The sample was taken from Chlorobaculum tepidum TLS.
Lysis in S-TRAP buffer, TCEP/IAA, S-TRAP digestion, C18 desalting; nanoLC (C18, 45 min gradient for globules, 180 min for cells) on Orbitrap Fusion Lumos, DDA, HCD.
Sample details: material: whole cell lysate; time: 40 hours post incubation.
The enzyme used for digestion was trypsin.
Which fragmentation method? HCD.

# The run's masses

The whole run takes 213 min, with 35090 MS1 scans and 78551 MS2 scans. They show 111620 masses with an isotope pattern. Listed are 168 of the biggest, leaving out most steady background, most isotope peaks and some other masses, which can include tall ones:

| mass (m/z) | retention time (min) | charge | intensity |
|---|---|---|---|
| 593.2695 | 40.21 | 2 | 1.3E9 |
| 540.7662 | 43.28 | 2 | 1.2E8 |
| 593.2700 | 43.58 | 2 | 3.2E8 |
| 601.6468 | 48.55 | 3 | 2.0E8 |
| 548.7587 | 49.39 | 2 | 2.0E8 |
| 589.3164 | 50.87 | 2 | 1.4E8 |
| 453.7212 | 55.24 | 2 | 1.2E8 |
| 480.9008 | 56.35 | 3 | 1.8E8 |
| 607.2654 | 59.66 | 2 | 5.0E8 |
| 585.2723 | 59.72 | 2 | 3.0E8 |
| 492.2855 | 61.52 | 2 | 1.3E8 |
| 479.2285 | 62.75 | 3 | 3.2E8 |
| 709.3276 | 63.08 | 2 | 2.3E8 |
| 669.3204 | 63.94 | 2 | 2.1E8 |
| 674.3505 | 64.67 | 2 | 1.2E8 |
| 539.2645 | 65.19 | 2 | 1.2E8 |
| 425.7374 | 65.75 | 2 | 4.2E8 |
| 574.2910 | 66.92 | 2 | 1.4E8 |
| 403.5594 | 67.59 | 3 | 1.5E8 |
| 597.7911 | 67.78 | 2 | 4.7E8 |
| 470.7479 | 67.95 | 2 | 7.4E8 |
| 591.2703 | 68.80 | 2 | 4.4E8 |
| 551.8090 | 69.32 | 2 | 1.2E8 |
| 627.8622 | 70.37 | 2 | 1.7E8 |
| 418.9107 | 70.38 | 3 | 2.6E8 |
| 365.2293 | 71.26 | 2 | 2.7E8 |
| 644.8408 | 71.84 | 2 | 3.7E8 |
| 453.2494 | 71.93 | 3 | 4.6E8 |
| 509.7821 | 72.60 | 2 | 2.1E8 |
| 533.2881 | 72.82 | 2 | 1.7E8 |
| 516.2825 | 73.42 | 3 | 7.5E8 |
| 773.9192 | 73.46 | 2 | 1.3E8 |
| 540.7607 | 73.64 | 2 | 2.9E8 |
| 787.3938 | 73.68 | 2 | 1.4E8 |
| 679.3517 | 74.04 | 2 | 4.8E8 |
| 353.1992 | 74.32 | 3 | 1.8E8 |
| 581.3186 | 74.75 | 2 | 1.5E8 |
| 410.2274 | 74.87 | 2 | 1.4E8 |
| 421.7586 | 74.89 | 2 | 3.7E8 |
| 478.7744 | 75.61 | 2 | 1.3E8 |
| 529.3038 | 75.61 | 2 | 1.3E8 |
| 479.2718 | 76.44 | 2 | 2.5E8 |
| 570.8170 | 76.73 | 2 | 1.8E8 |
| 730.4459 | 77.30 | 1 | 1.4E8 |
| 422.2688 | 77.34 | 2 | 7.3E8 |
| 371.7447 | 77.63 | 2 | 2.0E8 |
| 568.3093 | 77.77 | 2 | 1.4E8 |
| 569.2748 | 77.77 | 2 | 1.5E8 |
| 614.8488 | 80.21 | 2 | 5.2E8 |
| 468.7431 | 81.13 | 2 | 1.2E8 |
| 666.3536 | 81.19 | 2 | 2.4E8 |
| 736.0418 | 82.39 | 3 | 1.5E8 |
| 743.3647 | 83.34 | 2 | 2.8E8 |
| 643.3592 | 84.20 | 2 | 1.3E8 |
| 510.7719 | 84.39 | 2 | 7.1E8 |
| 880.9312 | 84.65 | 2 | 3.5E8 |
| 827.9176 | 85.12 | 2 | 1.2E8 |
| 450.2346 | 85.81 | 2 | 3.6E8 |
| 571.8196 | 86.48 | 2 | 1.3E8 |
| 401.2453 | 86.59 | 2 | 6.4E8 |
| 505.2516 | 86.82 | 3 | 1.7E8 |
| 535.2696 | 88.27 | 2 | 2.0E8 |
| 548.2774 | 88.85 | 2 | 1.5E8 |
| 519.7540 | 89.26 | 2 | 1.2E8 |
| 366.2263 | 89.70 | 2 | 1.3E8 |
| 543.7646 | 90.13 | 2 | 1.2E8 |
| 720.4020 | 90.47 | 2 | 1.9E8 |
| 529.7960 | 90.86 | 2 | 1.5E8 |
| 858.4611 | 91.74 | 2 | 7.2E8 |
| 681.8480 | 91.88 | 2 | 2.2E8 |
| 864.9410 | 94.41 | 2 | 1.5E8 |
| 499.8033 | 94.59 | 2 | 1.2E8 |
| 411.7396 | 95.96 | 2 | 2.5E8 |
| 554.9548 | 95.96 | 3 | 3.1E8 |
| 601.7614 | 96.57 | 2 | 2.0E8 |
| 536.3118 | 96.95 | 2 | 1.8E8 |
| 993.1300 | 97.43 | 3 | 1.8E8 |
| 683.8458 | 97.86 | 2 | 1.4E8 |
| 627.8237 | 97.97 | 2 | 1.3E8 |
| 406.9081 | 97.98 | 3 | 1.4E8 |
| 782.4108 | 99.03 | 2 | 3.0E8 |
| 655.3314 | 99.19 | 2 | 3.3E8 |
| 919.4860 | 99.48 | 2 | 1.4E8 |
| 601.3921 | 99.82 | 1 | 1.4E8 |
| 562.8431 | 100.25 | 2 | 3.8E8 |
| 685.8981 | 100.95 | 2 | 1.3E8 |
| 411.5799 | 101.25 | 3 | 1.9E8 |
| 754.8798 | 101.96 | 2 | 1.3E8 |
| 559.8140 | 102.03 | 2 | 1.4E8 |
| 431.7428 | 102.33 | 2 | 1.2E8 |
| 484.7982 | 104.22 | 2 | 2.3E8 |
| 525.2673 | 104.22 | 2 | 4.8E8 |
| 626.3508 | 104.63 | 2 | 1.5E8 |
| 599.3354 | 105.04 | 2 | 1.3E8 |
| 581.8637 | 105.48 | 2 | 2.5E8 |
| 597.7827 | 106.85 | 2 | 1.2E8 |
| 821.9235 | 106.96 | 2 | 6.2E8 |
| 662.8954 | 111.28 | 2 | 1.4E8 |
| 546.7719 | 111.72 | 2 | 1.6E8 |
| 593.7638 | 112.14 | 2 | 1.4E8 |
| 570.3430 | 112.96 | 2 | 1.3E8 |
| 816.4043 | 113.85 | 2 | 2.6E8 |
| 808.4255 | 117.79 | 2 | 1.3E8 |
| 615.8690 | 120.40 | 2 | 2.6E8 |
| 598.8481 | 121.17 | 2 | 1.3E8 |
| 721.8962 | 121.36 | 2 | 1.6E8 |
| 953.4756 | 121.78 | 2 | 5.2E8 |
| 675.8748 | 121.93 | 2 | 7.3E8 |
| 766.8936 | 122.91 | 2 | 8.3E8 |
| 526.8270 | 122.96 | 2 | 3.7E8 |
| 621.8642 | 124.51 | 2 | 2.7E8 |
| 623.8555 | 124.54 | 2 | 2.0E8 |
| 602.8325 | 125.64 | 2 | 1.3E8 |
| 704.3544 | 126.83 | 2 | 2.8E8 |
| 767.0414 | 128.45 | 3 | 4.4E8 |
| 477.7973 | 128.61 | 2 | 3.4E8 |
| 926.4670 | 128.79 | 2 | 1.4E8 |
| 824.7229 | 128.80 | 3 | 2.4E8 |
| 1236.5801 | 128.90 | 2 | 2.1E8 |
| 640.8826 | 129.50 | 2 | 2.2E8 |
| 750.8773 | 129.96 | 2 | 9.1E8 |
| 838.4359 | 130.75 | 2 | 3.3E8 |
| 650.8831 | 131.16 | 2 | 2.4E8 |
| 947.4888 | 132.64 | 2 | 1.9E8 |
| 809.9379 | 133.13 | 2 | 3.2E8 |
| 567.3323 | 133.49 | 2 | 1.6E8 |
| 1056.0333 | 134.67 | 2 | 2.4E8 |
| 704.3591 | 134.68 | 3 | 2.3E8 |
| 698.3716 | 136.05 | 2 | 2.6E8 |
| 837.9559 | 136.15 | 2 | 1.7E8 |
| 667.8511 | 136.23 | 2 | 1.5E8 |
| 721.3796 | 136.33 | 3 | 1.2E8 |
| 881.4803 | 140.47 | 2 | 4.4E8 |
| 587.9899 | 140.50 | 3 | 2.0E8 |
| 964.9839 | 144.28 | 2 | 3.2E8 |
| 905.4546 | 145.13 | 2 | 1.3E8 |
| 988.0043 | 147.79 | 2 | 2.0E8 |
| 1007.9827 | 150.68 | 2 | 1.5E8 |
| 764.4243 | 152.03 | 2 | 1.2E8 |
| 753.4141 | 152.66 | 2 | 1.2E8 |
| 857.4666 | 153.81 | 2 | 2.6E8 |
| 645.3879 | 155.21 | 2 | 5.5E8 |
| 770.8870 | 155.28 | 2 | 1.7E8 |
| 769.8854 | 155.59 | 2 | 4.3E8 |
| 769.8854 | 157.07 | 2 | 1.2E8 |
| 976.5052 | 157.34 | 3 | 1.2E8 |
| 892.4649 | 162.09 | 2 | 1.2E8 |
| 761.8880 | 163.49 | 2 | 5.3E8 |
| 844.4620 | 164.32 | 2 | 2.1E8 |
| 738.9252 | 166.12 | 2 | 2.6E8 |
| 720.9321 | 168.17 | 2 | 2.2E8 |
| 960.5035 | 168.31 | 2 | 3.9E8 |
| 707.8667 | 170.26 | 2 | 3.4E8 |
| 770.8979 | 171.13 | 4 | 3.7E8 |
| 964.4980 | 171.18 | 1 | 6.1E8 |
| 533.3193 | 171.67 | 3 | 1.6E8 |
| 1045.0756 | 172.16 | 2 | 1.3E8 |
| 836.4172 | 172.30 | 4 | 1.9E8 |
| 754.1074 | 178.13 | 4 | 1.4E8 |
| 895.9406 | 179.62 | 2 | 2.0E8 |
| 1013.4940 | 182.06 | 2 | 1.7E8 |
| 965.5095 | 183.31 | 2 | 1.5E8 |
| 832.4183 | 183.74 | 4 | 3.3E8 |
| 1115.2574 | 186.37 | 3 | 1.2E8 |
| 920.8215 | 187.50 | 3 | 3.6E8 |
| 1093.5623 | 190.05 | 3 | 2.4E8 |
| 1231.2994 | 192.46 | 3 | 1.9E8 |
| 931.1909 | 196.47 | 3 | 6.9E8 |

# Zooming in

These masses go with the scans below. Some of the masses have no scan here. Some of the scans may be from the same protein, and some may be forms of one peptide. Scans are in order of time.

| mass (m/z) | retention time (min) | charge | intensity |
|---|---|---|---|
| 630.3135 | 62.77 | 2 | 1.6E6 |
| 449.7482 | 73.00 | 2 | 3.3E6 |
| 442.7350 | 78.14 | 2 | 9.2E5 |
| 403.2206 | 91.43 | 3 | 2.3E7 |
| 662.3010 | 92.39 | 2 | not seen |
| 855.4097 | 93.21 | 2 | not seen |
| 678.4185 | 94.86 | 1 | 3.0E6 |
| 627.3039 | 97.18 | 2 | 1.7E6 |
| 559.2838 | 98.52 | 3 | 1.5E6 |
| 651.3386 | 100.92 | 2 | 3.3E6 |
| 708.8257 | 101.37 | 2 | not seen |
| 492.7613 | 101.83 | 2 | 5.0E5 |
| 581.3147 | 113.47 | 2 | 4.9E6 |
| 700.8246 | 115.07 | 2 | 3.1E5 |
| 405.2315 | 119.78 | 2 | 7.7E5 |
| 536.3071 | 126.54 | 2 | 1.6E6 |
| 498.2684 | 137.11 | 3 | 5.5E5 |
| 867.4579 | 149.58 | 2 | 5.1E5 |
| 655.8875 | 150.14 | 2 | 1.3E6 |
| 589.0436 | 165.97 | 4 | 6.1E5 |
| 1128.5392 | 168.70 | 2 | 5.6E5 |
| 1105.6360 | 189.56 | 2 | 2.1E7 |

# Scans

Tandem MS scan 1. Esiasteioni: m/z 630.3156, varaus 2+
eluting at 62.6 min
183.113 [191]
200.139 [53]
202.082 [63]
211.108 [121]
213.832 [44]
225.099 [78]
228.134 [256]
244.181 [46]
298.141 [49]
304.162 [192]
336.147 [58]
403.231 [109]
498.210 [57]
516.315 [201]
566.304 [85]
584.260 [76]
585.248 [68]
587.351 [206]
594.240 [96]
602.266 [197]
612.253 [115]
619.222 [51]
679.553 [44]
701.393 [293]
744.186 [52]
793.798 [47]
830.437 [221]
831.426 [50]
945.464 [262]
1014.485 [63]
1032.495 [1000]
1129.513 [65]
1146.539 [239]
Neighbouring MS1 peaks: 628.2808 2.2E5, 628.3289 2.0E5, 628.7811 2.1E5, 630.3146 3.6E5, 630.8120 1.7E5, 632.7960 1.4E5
Sequence: LNSDENALVER
Confidence: 0.99
Protein: RecBCD enzyme subunit RecB (recB, Q8KDI1)
Ion assignments: [(200.139, "a(2)+"), (202.082, "internal NS"), (211.108, "b(2)-NH3+"), (228.134, "b(2)+"), (298.141, "b(3)-NH3+"), (304.162, "y(2)+"), (403.231, "y(3)+"), (516.315, "y(4)+"), (587.351, "y(5)+"), (701.393, "y(6)+"), (830.437, "y(7)+"), (945.464, "y(8)+"), (1014.485, "y(9)-H2O+"), (1032.495, "y(9)+"), (1129.513, "y(10)-NH3+"), (1146.539, "y(10)+")]

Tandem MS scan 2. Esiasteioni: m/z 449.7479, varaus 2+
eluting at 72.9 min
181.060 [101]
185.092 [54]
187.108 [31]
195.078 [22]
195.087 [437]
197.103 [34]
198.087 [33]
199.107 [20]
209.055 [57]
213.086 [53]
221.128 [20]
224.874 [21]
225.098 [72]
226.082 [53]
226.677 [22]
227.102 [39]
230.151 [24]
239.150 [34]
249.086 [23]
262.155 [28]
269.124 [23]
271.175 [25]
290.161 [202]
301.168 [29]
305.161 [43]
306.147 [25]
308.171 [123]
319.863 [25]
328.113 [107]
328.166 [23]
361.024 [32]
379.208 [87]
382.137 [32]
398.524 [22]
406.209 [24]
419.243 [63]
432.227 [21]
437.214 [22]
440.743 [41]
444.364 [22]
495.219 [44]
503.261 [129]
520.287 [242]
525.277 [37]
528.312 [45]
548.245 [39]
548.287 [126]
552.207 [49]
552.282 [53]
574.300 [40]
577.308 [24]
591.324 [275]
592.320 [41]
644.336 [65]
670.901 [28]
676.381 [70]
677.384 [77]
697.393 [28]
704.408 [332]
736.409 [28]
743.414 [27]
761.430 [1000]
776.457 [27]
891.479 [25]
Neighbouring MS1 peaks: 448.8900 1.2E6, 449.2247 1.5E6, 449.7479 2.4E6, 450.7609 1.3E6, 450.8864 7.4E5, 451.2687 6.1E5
Sequence: HGLAPTFR
Confidence: 0.99
Protein: Endonuclease MutS2 (mutS2, Q8KFJ2)
Ion assignments: [(195.087, "b(2)+"), (199.107, "internal PT"), (290.161, "b(3)-H2O+"), (305.161, "y(2)-NH3+"), (308.171, "b(3)+"), (379.208, "b(4)+"), (406.209, "y(3)-NH3+"), (440.743, "precursor-H2O++"), (503.261, "y(4)-NH3+"), (520.287, "y(4)+"), (574.300, "y(5)-NH3+"), (577.308, "b(6)+"), (591.324, "y(5)+"), (704.408, "y(6)+"), (743.414, "y(7)-H2O+"), (761.430, "y(7)+")]

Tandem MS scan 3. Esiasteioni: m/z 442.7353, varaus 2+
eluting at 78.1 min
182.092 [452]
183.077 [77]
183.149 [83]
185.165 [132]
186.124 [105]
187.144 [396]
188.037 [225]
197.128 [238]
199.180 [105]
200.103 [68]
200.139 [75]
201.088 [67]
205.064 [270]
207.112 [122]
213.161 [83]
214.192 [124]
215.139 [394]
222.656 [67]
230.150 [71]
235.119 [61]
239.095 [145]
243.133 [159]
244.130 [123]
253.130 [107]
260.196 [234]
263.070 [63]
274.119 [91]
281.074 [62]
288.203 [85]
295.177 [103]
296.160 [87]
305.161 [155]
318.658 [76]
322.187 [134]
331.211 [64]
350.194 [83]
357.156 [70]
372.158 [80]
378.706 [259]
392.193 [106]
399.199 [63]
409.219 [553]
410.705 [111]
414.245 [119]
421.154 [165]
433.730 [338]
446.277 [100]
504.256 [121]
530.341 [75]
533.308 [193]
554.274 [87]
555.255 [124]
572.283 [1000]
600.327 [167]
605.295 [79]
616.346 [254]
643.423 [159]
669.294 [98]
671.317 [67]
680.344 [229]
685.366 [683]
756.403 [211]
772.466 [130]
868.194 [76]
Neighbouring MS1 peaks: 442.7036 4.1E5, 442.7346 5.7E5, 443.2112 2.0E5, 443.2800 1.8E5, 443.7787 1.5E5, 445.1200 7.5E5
Sequence: QAIYSFR
Confidence: 0.99
Protein: RecBCD enzyme subunit RecB (recB, Q8KDI1)
Ion assignments: [(182.092, "b(2)-H2O+"), (183.077, "b(2)-NH3+"), (200.103, "b(2)+"), (295.177, "b(3)-H2O+"), (296.160, "b(3)-NH3+"), (305.161, "y(2)-NH3+"), (322.187, "y(2)+"), (378.706, "y(6)++"), (392.193, "y(3)-NH3+"), (409.219, "y(3)+"), (433.730, "precursor-H2O++"), (554.274, "y(4)-H2O+"), (555.255, "y(4)-NH3+"), (572.283, "y(4)+"), (685.366, "y(5)+"), (756.403, "y(6)+")]

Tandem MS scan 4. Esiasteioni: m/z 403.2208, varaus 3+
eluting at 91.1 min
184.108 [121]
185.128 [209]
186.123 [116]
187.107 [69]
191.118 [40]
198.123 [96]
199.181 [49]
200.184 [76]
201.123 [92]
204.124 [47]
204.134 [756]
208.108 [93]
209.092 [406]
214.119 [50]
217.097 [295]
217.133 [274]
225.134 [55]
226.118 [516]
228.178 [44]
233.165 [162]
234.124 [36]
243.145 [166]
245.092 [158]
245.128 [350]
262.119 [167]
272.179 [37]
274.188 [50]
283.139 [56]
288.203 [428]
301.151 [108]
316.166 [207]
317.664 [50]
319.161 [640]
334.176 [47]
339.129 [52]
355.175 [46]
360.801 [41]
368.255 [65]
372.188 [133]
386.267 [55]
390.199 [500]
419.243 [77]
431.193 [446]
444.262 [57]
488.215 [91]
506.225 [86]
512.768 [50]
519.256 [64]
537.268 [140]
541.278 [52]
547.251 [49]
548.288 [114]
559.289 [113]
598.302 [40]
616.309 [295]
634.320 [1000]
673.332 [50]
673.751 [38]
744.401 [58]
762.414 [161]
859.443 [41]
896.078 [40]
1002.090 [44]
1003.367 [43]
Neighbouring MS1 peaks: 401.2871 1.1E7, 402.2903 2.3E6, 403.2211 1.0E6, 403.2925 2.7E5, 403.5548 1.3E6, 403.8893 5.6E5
Sequence: FPALNEFTIR
Confidence: 0.80
Not ruled out: another sequence or form (prob. 0.20)
Protein: Endonuclease MutS2 (mutS2, Q8KFJ2), if the peptide is right
Ion assignments: [(186.123, "y(3)-H2O++"), (217.133, "a(2)+"), (245.128, "b(2)+"), (288.203, "y(2)+"), (316.166, "b(3)+"), (390.199, "y(6)++")]

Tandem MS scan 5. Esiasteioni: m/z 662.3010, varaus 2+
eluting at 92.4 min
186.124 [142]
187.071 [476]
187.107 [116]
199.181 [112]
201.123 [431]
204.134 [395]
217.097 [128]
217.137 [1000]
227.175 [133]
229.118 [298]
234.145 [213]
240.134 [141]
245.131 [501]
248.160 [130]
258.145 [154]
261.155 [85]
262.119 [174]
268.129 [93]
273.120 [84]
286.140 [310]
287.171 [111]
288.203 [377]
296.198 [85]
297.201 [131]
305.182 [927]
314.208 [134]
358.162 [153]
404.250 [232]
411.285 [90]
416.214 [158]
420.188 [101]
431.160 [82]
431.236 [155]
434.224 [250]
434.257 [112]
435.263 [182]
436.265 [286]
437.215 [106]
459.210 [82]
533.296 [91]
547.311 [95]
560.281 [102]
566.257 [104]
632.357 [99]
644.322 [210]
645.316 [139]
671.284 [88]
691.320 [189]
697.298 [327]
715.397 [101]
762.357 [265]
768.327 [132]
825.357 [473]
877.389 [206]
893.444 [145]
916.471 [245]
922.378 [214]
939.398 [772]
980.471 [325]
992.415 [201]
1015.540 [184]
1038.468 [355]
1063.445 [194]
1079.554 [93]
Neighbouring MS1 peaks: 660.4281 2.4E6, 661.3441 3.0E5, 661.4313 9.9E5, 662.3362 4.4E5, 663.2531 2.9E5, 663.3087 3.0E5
Sequence: EGVVNGAMEFDR
Confidence: 0.99
Protein: Endonuclease MutS2 (mutS2, Q8KFJ2)
Ion assignments: [(187.071, "b(2)+"), (258.145, "a(3)+"), (268.129, "b(3)-H2O+"), (273.120, "y(2)-NH3+"), (286.140, "b(3)+"), (420.188, "y(3)-NH3+"), (437.215, "y(3)+"), (566.257, "y(4)+"), (697.298, "y(5)+"), (768.327, "y(6)+"), (825.357, "y(7)+"), (922.378, "y(8)-NH3+"), (939.398, "y(8)+"), (1038.468, "y(9)+")]

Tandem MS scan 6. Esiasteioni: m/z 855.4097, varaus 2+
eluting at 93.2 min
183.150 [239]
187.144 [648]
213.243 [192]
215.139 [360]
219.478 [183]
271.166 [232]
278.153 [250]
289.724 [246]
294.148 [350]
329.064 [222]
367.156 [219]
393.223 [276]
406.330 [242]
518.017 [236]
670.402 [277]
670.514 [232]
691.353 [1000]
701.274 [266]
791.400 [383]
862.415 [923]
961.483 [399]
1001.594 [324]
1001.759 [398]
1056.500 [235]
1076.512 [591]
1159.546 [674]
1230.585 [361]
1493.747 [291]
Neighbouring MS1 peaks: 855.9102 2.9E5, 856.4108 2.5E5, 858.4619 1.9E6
Sequence: not identified
A peptide near this m/z would explain some peaks: TLTTAM(+15.99)DVGNPSNFAR, charge 2, m/z 855.91; its peaks: b(2)+ 215.139, y(3)+ 393.223, y(6)+ 691.353, y(8)+ 862.415, y(9)+ 961.483, y(10)+ 1076.512

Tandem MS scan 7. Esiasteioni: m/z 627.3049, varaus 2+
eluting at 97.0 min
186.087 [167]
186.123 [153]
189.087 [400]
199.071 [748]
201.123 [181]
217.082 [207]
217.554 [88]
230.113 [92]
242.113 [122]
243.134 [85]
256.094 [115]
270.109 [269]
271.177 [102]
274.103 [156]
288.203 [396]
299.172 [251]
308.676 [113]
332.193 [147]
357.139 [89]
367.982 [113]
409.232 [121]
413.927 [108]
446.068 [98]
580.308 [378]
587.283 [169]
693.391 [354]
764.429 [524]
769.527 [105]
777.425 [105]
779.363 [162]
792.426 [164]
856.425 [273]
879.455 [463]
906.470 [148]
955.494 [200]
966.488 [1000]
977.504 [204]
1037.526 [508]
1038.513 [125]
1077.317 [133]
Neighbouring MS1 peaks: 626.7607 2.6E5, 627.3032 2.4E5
Sequence: DTASDALYEIR
Confidence: 0.99
Protein: Endonuclease MutS2 (mutS2, Q8KFJ2)
Ion assignments: [(189.087, "a(2)+"), (199.071, "b(2)-H2O+"), (217.082, "b(2)+"), (243.134, "internal EI"), (256.094, "internal ASD-H2O"), (270.109, "b(3)-H2O+"), (271.177, "y(2)-NH3+"), (274.103, "internal ASD"), (288.203, "y(2)+"), (357.139, "b(4)-H2O+"), (580.308, "y(4)+"), (693.391, "y(5)+"), (764.429, "y(6)+"), (879.455, "y(7)+"), (966.488, "y(8)+"), (1037.526, "y(9)+")]

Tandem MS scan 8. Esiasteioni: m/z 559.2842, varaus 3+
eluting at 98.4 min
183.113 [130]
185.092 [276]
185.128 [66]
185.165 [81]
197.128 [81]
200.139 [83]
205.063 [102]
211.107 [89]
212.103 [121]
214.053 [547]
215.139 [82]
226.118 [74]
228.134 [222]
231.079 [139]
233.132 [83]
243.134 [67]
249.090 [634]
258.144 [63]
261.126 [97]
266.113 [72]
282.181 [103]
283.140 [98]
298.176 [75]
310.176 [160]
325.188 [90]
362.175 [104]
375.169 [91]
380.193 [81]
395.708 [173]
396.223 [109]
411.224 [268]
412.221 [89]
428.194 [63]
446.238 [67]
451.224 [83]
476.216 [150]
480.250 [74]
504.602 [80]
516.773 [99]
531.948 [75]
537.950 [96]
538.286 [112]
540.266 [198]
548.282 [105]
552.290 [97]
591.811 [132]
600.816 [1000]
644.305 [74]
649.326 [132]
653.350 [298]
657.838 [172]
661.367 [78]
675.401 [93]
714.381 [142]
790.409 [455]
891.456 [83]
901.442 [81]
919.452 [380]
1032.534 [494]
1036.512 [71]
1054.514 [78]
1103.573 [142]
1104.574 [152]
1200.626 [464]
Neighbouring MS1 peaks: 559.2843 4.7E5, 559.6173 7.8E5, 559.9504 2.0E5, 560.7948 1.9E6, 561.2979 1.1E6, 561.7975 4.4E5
Sequence: GYHPWLFISHGFSK
Confidence: 0.60
Not ruled out: another sequence or form (prob. 0.40)
Protein: Endonuclease MutS2 (mutS2, Q8KFJ2), if the peptide is right
Ion assignments: [(211.107, "y(4)-NH3++"), (451.224, "b(7)++"), (644.305, "y(6)-H2O+"), (901.442, "b(7)+")]

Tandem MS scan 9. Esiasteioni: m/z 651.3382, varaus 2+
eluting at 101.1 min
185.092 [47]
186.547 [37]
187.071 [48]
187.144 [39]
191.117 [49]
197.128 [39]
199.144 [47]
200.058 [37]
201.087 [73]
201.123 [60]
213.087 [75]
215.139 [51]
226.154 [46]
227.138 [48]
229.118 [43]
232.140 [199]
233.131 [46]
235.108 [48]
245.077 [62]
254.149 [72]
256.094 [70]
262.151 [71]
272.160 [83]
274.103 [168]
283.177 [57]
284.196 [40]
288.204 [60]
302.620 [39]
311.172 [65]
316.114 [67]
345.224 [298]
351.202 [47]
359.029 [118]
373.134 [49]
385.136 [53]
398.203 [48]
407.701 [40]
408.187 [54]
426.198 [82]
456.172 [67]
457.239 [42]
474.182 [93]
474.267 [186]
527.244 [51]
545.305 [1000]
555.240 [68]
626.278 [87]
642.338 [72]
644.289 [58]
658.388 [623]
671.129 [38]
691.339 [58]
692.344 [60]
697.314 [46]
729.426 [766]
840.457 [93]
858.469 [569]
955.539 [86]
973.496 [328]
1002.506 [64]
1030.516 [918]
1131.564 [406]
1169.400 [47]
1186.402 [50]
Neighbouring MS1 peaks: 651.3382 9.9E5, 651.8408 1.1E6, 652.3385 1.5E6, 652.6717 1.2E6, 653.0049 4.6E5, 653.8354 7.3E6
Sequence: GLTGDEAIAEIGR
Confidence: 0.99
Protein: Endonuclease MutS2 (mutS2, Q8KFJ2)
Ion assignments: [(187.144, "internal LT-CO"), (197.128, "internal LT-H2O"), (201.087, "internal EA"), (215.139, "internal LT"), (232.140, "y(2)+"), (245.077, "internal DE"), (254.149, "b(3)-H2O+"), (256.094, "internal TGD-H2O"), (272.160, "b(3)+"), (274.103, "internal TGD"), (311.172, "b(4)-H2O+"), (316.114, "internal DEA"), (345.224, "y(3)+"), (373.134, "internal GDEA"), (426.198, "b(5)-H2O+"), (457.239, "y(4)-NH3+"), (474.267, "y(4)+"), (545.305, "y(5)+"), (555.240, "b(6)-H2O+"), (626.278, "b(7)-H2O+"), (642.338, "precursor-H2O++"), (644.289, "b(7)+"), (658.388, "y(6)+"), (729.426, "y(7)+"), (840.457, "y(8)-H2O+"), (858.469, "y(8)+"), (973.496, "y(9)+"), (1030.516, "y(10)+"), (1131.564, "y(11)+")]

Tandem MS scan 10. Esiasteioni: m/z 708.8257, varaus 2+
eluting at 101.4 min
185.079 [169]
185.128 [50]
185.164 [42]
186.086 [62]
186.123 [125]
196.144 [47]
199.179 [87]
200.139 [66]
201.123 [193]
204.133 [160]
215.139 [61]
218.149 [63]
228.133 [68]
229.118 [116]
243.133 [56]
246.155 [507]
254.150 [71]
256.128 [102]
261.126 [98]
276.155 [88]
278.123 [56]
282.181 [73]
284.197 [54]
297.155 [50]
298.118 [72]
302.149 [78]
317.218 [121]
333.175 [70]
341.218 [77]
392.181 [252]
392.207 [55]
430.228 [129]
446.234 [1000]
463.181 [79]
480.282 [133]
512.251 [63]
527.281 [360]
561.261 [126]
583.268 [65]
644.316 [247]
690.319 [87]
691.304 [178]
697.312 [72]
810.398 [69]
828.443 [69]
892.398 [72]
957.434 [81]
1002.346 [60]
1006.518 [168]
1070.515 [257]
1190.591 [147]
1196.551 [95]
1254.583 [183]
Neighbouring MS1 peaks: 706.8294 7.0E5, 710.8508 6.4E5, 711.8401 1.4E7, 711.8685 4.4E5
Sequence: GVPGNSFAFAM(+15.99)M(+15.99)R
Confidence: 0.60
Not ruled out: another sequence or form (prob. 0.40)
Protein: Endonuclease MutS2 (mutS2, Q8KFJ2), if the peptide is right
Ion assignments: [(254.150, "b(3)+"), (512.251, "b(6)+"), (1196.551, "y(11)-CH4SO+")]

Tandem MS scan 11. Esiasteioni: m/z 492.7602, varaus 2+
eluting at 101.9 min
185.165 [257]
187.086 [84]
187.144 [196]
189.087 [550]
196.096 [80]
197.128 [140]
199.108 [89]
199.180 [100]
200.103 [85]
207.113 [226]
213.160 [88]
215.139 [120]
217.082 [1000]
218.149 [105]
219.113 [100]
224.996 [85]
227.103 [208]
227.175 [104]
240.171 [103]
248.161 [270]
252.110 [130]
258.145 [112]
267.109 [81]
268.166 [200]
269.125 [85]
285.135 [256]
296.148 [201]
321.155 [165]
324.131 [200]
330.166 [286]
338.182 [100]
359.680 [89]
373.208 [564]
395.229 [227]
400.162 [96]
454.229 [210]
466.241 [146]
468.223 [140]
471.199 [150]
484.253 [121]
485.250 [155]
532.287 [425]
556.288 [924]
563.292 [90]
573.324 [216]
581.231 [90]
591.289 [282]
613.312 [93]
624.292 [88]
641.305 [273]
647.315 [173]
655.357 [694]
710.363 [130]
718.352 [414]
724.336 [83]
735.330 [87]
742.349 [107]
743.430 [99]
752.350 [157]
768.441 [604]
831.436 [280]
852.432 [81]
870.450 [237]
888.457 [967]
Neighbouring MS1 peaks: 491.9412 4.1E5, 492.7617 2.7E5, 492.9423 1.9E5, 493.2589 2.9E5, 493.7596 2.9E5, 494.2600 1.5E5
Sequence: SELVAFYR
Confidence: 0.99
Protein: RecBCD enzyme subunit RecB (recB, Q8KDI1)
Ion assignments: [(189.087, "a(2)+"), (217.082, "b(2)+"), (321.155, "y(2)-NH3+"), (330.166, "b(3)+"), (338.182, "y(2)+"), (468.223, "y(3)-NH3+"), (484.253, "precursor-NH3++"), (485.250, "y(3)+"), (556.288, "y(4)+"), (655.357, "y(5)+"), (768.441, "y(6)+")]

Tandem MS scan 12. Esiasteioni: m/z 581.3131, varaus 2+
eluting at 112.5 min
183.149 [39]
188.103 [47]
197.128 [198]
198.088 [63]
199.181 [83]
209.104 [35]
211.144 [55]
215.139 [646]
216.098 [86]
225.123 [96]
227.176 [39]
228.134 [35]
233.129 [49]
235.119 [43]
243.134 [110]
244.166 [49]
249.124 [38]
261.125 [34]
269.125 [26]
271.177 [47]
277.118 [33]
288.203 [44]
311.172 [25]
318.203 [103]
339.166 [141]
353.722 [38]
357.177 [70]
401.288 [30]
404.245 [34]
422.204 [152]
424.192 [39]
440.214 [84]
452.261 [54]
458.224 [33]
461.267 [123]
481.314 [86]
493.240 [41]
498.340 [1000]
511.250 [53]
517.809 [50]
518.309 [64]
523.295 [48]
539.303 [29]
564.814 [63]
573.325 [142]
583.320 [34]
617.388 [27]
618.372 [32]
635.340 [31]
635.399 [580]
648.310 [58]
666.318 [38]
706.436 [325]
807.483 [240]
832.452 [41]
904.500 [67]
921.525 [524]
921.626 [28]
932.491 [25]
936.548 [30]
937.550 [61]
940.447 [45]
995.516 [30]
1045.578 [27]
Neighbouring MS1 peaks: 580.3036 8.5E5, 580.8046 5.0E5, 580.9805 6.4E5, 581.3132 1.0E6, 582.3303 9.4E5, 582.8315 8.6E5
Sequence: LAVETGSM(+15.99)LPK
Confidence: 0.60
Not ruled out: another sequence or form (prob. 0.40)
Protein: Endonuclease MutS2 (mutS2, Q8KFJ2), if the peptide is right
Ion assignments: [(244.166, "y(2)+")]

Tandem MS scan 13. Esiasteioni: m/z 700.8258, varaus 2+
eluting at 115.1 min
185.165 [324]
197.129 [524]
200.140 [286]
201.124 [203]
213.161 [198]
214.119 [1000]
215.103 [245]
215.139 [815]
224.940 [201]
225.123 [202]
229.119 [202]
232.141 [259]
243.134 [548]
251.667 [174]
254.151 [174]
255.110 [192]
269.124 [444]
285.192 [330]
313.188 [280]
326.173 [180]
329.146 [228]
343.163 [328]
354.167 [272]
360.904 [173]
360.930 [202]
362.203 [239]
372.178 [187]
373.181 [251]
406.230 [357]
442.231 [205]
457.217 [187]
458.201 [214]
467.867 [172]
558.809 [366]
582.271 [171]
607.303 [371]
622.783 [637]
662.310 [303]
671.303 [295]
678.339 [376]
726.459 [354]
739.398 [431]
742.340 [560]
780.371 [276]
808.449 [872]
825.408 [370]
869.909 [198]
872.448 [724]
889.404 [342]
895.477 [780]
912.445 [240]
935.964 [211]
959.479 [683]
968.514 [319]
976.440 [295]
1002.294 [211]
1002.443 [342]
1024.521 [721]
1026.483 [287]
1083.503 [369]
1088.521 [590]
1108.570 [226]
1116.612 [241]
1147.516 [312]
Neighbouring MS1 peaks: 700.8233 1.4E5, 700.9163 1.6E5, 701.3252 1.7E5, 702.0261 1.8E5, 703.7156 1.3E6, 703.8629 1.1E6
Sequence: GVPGNSFAFAM(+15.99)MR
Confidence: 0.50
Not ruled out: GVPGNSFAFAMM(+15.99)R (prob. 0.35)
Protein: Endonuclease MutS2 (mutS2, Q8KFJ2)
Ion assignments (top candidate): [(254.151, "b(3)+"), (607.303, "y(5)-CH4SO+"), (622.783, "y(11)++"), (671.303, "y(5)+"), (678.339, "y(6)-CH4SO+"), (742.340, "y(6)+"), (825.408, "y(7)-CH4SO+"), (889.404, "y(7)+"), (912.445, "y(8)-CH4SO+"), (976.440, "y(8)+"), (1026.483, "y(9)-CH4SO+"), (1083.503, "y(10)-CH4SO+"), (1147.516, "y(10)+")]
Probable second peptide in the scan: AAAVESPLGWM(+15.99)PR, charge 2, m/z 700.85; its peaks: b(3)+ 214.119, b(4)+ 313.188, b(5)+ 442.231, y(5)+ 662.310, b(8)+ 739.398, y(7)+ 872.448, y(8)+ 959.479, y(9)+ 1088.521

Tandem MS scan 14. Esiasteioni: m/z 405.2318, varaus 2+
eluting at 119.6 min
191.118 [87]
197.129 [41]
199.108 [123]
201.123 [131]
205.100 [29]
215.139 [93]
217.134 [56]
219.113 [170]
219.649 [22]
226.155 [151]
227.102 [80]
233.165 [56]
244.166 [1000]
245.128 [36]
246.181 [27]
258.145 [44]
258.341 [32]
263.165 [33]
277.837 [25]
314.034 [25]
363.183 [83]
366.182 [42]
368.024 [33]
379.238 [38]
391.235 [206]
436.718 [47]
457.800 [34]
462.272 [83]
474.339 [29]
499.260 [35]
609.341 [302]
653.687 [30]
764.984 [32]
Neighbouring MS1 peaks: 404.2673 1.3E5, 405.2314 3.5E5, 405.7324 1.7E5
Sequence: SIFAFPK
Confidence: 0.99
Protein: RecBCD enzyme subunit RecB (recB, Q8KDI1)
Ion assignments: [(191.118, "internal FA-CO"), (201.123, "b(2)+"), (217.134, "internal FP-CO"), (219.113, "internal FA"), (226.155, "y(2)-H2O+"), (244.166, "y(2)+"), (245.128, "internal FP"), (366.182, "internal FAF"), (391.235, "y(3)+"), (462.272, "y(4)+"), (609.341, "y(5)+")]

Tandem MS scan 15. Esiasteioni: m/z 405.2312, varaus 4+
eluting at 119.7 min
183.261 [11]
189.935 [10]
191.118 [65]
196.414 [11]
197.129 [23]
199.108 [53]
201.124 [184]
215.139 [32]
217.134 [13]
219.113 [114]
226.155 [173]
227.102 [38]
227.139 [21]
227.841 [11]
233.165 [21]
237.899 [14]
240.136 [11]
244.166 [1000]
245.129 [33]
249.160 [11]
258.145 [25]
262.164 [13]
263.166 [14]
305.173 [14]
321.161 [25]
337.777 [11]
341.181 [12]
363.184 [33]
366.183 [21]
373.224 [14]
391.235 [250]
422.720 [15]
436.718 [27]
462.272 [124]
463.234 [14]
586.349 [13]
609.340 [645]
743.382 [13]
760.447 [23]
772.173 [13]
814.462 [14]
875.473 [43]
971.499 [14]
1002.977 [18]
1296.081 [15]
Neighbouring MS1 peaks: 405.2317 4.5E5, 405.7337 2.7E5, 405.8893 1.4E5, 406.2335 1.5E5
Compared with scan 14, the neutral mass is about 808.45 Da heavier. Recurring here: scan 14's y(2)+, y(3)+, y(4)+ and y(5)+.
Sequence: LLPEAERSIFAFPK
Confidence: 0.90
Protein: RecBCD enzyme subunit RecB (recB, Q8KDI1)
Ion assignments: [(191.118, "internal FA-CO"), (199.108, "internal PE-CO"), (201.124, "internal SI"), (217.134, "internal FP-CO"), (219.113, "internal FA"), (226.155, "y(2)-H2O+"), (227.102, "internal PE"), (227.139, "y(2)-NH3+"), (244.166, "y(2)+"), (245.129, "internal FP"), (305.173, "y(5)++"), (366.183, "internal FAF"), (373.224, "y(3)-H2O+"), (391.235, "y(3)+"), (462.272, "y(4)+"), (463.234, "internal FAFP"), (609.340, "y(5)+")]

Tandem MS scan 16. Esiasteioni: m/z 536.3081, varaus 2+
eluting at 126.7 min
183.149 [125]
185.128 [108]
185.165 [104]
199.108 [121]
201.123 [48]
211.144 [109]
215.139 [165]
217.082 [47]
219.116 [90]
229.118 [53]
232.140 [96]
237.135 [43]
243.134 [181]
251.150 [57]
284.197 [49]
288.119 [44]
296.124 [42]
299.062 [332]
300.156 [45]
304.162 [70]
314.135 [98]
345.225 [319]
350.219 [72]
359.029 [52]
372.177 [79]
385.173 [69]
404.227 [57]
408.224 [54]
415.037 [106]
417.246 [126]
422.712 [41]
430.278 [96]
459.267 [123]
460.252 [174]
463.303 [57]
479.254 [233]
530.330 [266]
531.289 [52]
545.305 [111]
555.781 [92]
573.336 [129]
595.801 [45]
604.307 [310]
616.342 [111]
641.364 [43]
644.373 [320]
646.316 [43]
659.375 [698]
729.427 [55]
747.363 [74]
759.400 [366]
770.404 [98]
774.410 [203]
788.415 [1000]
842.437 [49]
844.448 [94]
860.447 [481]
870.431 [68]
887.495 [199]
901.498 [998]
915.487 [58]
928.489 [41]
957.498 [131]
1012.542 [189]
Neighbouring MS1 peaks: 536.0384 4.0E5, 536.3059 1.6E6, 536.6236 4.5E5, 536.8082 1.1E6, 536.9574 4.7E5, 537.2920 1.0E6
Sequence: AVIEELLER
Confidence: 0.99
Protein: Endonuclease MutS2 (mutS2, Q8KFJ2)
Ion assignments: [(284.197, "b(3)+"), (304.162, "y(2)+"), (372.177, "internal IEE"), (417.246, "y(3)+"), (530.330, "y(4)+"), (641.364, "y(5)-H2O+"), (659.375, "y(5)+"), (770.404, "y(6)-H2O+"), (788.415, "y(6)+"), (901.498, "y(7)+")]
Probable second peptide in the scan: M(+15.99)VLVHPADIADIAAR, charge 3, m/z 536.62; its peaks: y(4)+ 430.278, b(4)+ 459.267, y(5)+ 545.305, y(6)+ 616.342, y(7)+ 729.427, y(8)+ 844.448, y(9)+ 915.487, y(10)+ 1012.542

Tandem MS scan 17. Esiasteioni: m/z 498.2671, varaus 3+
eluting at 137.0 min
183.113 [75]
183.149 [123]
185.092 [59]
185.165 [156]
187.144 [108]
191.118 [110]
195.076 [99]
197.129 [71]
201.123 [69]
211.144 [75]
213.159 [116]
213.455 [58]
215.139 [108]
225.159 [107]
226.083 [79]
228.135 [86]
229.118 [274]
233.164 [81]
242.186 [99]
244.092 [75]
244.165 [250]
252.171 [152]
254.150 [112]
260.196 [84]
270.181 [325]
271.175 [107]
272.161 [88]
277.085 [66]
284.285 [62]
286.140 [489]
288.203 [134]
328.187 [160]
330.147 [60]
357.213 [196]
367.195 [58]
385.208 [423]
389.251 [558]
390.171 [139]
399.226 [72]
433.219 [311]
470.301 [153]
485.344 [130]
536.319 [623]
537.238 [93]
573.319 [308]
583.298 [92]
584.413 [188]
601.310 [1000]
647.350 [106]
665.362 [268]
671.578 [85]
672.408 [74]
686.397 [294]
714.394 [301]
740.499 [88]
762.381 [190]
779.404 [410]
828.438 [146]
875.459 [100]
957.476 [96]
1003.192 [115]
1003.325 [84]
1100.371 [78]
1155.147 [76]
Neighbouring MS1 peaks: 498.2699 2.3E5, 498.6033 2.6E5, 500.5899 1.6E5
Sequence: ERFPALNEFTIR
Confidence: 0.99
Protein: Endonuclease MutS2 (mutS2, Q8KFJ2)
Ion assignments: [(187.144, "internal TI-CO"), (197.129, "internal TI-H2O"), (215.139, "internal TI"), (226.083, "internal NE-H2O"), (228.135, "internal LN"), (244.092, "internal NE"), (271.175, "y(2)-NH3+"), (288.203, "y(2)+"), (389.251, "y(3)+"), (433.219, "b(3)+"), (536.319, "y(4)+"), (573.319, "a(5)+"), (583.298, "b(5)-H2O+"), (601.310, "b(5)+"), (647.350, "y(5)-H2O+"), (665.362, "y(5)+"), (686.397, "a(6)+"), (714.394, "b(6)+"), (762.381, "y(6)-NH3+"), (779.404, "y(6)+"), (828.438, "b(7)+"), (875.459, "y(7)-NH3+"), (957.476, "b(8)+")]
Probable second peptide in the scan: M(+15.99)ELFLTGVVLKPK, charge 3, m/z 497.63; its peaks: y(2)+ 244.165, b(2)+ 277.085, b(3)+ 390.171, y(4)+ 485.344, b(4)+ 537.238, y(5)+ 584.413, y(7)+ 740.499

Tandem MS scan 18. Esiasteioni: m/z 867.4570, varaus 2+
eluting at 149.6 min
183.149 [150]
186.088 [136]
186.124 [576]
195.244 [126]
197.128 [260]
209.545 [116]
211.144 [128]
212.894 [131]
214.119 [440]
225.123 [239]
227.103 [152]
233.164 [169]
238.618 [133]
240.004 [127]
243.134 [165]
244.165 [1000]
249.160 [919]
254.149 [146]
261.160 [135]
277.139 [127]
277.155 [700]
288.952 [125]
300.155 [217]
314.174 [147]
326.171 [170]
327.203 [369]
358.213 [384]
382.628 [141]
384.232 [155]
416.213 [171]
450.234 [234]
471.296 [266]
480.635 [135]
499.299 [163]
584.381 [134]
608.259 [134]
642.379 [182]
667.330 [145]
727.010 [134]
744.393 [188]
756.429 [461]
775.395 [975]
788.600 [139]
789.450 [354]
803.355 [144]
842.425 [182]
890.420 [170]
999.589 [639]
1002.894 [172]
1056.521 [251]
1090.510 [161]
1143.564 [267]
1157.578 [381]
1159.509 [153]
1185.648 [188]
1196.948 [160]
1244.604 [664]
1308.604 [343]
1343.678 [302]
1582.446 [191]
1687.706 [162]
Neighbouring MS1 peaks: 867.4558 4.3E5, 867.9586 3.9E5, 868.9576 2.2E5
Sequence: IYANSDAPLFLIGDPK
Confidence: 0.90
Protein: RecBCD enzyme subunit RecB (recB, Q8KDI1)
Ion assignments: [(244.165, "y(2)+"), (249.160, "a(2)+"), (277.155, "b(2)+"), (358.213, "internal PLF"), (416.213, "y(4)+"), (471.296, "internal PLFL"), (584.381, "internal PLFLI"), (642.379, "y(6)+"), (789.450, "y(7)+"), (999.589, "y(9)+"), (1185.648, "y(11)+")]

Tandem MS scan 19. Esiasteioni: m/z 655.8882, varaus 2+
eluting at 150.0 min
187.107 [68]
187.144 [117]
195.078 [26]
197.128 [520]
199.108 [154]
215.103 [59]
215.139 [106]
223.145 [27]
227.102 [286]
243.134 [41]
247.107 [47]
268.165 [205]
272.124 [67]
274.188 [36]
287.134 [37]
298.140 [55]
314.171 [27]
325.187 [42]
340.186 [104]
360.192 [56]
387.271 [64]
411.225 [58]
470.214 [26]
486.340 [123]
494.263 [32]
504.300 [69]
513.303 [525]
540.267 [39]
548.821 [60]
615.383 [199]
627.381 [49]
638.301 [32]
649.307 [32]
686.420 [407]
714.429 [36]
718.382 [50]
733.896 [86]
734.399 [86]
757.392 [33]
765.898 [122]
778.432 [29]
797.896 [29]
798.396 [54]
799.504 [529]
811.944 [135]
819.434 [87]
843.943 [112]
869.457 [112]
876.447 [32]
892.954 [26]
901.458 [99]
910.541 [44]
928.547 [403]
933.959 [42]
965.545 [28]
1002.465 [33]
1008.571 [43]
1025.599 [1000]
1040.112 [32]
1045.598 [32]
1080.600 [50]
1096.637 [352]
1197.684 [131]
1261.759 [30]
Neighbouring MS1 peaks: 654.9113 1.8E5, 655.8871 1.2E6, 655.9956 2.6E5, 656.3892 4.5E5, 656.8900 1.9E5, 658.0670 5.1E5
Sequence: ITAPELAEVLVR
Confidence: 0.99
Protein: RecBCD enzyme subunit RecB (recB, Q8KDI1)
Ion assignments: [(187.144, "a(2)+"), (197.128, "b(2)-H2O+"), (199.108, "internal PE-CO"), (215.139, "b(2)+"), (227.102, "internal PE"), (243.134, "internal EL"), (268.165, "b(3)-H2O+"), (274.188, "y(2)+"), (298.140, "internal APE"), (314.171, "internal ELA"), (340.186, "internal PEL"), (387.271, "y(3)+"), (411.225, "internal APEL"), (486.340, "y(4)+"), (494.263, "b(5)-H2O+"), (504.300, "y(9)-H2O++"), (513.303, "y(9)++"), (540.267, "internal PELAE"), (548.821, "y(10)++"), (615.383, "y(5)+"), (686.420, "y(6)+"), (799.504, "y(7)+"), (910.541, "y(8)-H2O+"), (928.547, "y(8)+"), (1008.571, "y(9)-NH3+"), (1025.599, "y(9)+"), (1096.637, "y(10)+"), (1197.684, "y(11)+")]

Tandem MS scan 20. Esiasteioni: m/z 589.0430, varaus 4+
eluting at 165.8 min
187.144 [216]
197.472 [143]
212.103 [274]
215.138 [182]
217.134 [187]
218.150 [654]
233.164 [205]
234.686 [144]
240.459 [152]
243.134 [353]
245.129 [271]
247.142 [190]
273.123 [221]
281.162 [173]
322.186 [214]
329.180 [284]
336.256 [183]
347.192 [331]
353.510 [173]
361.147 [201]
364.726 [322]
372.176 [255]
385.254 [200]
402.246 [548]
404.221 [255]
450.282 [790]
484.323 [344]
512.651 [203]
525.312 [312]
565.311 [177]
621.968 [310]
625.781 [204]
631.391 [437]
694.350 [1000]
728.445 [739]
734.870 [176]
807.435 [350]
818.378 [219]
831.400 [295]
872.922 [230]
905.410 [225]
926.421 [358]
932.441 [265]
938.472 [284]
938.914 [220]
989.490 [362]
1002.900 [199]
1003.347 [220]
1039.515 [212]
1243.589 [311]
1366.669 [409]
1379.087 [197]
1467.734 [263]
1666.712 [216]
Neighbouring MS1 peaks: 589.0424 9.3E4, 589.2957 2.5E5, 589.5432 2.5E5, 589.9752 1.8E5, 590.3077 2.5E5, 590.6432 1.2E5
Sequence: ATGFLTTGHTGLEEMIEDFRK
Confidence: 0.90
Protein: Endonuclease MutS2 (mutS2, Q8KFJ2)
Ion assignments: [(212.103, "b(3)-H2O+"), (217.134, "y(3)-NH3++"), (372.176, "internal LEE"), (404.221, "y(6)++"), (450.282, "y(3)+"), (565.311, "y(4)+"), (621.968, "y(16)+++"), (694.350, "y(5)+"), (807.435, "y(6)+"), (831.400, "y(14)++"), (872.922, "y(15)-H2O++"), (932.441, "y(16)++"), (938.472, "y(7)+"), (1366.669, "y(11)+")]

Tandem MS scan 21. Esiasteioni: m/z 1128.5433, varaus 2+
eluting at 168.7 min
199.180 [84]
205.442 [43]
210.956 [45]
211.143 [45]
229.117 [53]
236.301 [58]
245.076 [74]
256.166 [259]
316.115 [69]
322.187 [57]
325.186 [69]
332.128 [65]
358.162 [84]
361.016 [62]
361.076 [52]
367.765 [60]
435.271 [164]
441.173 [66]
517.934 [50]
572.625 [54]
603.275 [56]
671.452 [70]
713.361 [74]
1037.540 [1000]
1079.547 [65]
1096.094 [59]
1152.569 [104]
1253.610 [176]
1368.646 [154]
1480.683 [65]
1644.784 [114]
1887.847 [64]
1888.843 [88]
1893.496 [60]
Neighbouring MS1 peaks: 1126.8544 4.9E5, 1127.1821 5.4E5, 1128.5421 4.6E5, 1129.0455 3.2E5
Sequence: AALIDEFQDTDPVQYDIFR
Confidence: 0.99
Protein: RecBCD enzyme subunit RecB (recB, Q8KDI1)
Ion assignments: [(229.117, "internal ID"), (245.076, "internal DE"), (256.166, "b(3)+"), (322.187, "y(2)+"), (325.186, "internal PVQ"), (358.162, "internal IDE"), (435.271, "y(3)+"), (603.275, "internal PVQYD"), (713.361, "y(5)+"), (1037.540, "y(8)+"), (1152.569, "y(9)+"), (1253.610, "y(10)+"), (1368.646, "y(11)+"), (1887.847, "y(15)+"), (1888.843, "y(15)+ isotope")]

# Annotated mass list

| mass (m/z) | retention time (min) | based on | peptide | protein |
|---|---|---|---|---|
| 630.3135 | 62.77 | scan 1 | LNSDENALVER | recB |
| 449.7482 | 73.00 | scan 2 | HGLAPTFR | mutS2 |
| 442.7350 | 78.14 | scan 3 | QAIYSFR | recB |
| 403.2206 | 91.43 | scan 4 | FPALNEFTIR (uncertain) | mutS2, if the peptide is right |
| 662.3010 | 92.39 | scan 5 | EGVVNGAMEFDR | mutS2 |
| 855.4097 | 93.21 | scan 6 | unassigned | - |
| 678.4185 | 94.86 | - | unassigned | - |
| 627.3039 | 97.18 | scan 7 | DTASDALYEIR | mutS2 |
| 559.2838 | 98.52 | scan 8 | GYHPWLFISHGFSK (uncertain) | mutS2, if the peptide is right |
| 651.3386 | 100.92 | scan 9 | GLTGDEAIAEIGR | mutS2 |
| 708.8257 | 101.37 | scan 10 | GVPGNSFAFAM(+15.99)M(+15.99)R (uncertain) | mutS2, if the peptide is right |
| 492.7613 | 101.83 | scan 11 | SELVAFYR | recB |
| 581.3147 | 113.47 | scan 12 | LAVETGSM(+15.99)LPK (uncertain) | mutS2, if the peptide is right |
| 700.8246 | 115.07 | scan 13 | GVPGNSFAFAM(+15.99)MR (site uncertain) | mutS2 |
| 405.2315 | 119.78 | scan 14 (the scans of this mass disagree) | SIFAFPK | recB |
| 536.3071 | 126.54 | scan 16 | AVIEELLER | mutS2 |
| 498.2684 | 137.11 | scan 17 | ERFPALNEFTIR | mutS2 |
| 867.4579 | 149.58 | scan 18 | IYANSDAPLFLIGDPK | recB |
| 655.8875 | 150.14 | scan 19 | ITAPELAEVLVR | recB |
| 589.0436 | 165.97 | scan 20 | ATGFLTTGHTGLEEMIEDFRK | mutS2 |
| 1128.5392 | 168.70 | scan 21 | AALIDEFQDTDPVQYDIFR | recB |
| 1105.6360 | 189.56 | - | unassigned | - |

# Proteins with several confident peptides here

- Scans 1, 3, 11, 14, 15, 18, 19 and 21: 8 peptides of RecBCD enzyme subunit RecB (recB, Q8KDI1). These scans cover residues 323-330, 375-393, 395-417, 611-621, 940-953 and 1041-1052 of its 1199 residues.
- Scans 2, 5, 7, 9, 13, 16, 17 and 20: 8 peptides of Endonuclease MutS2 (mutS2, Q8KFJ2). These scans cover residues 116-127, 150-160, 440-448, 469-488, 492-504, 516-536 and 727-739 of its 798 residues. Scans 4, 8, 10 and 12 may belong here too.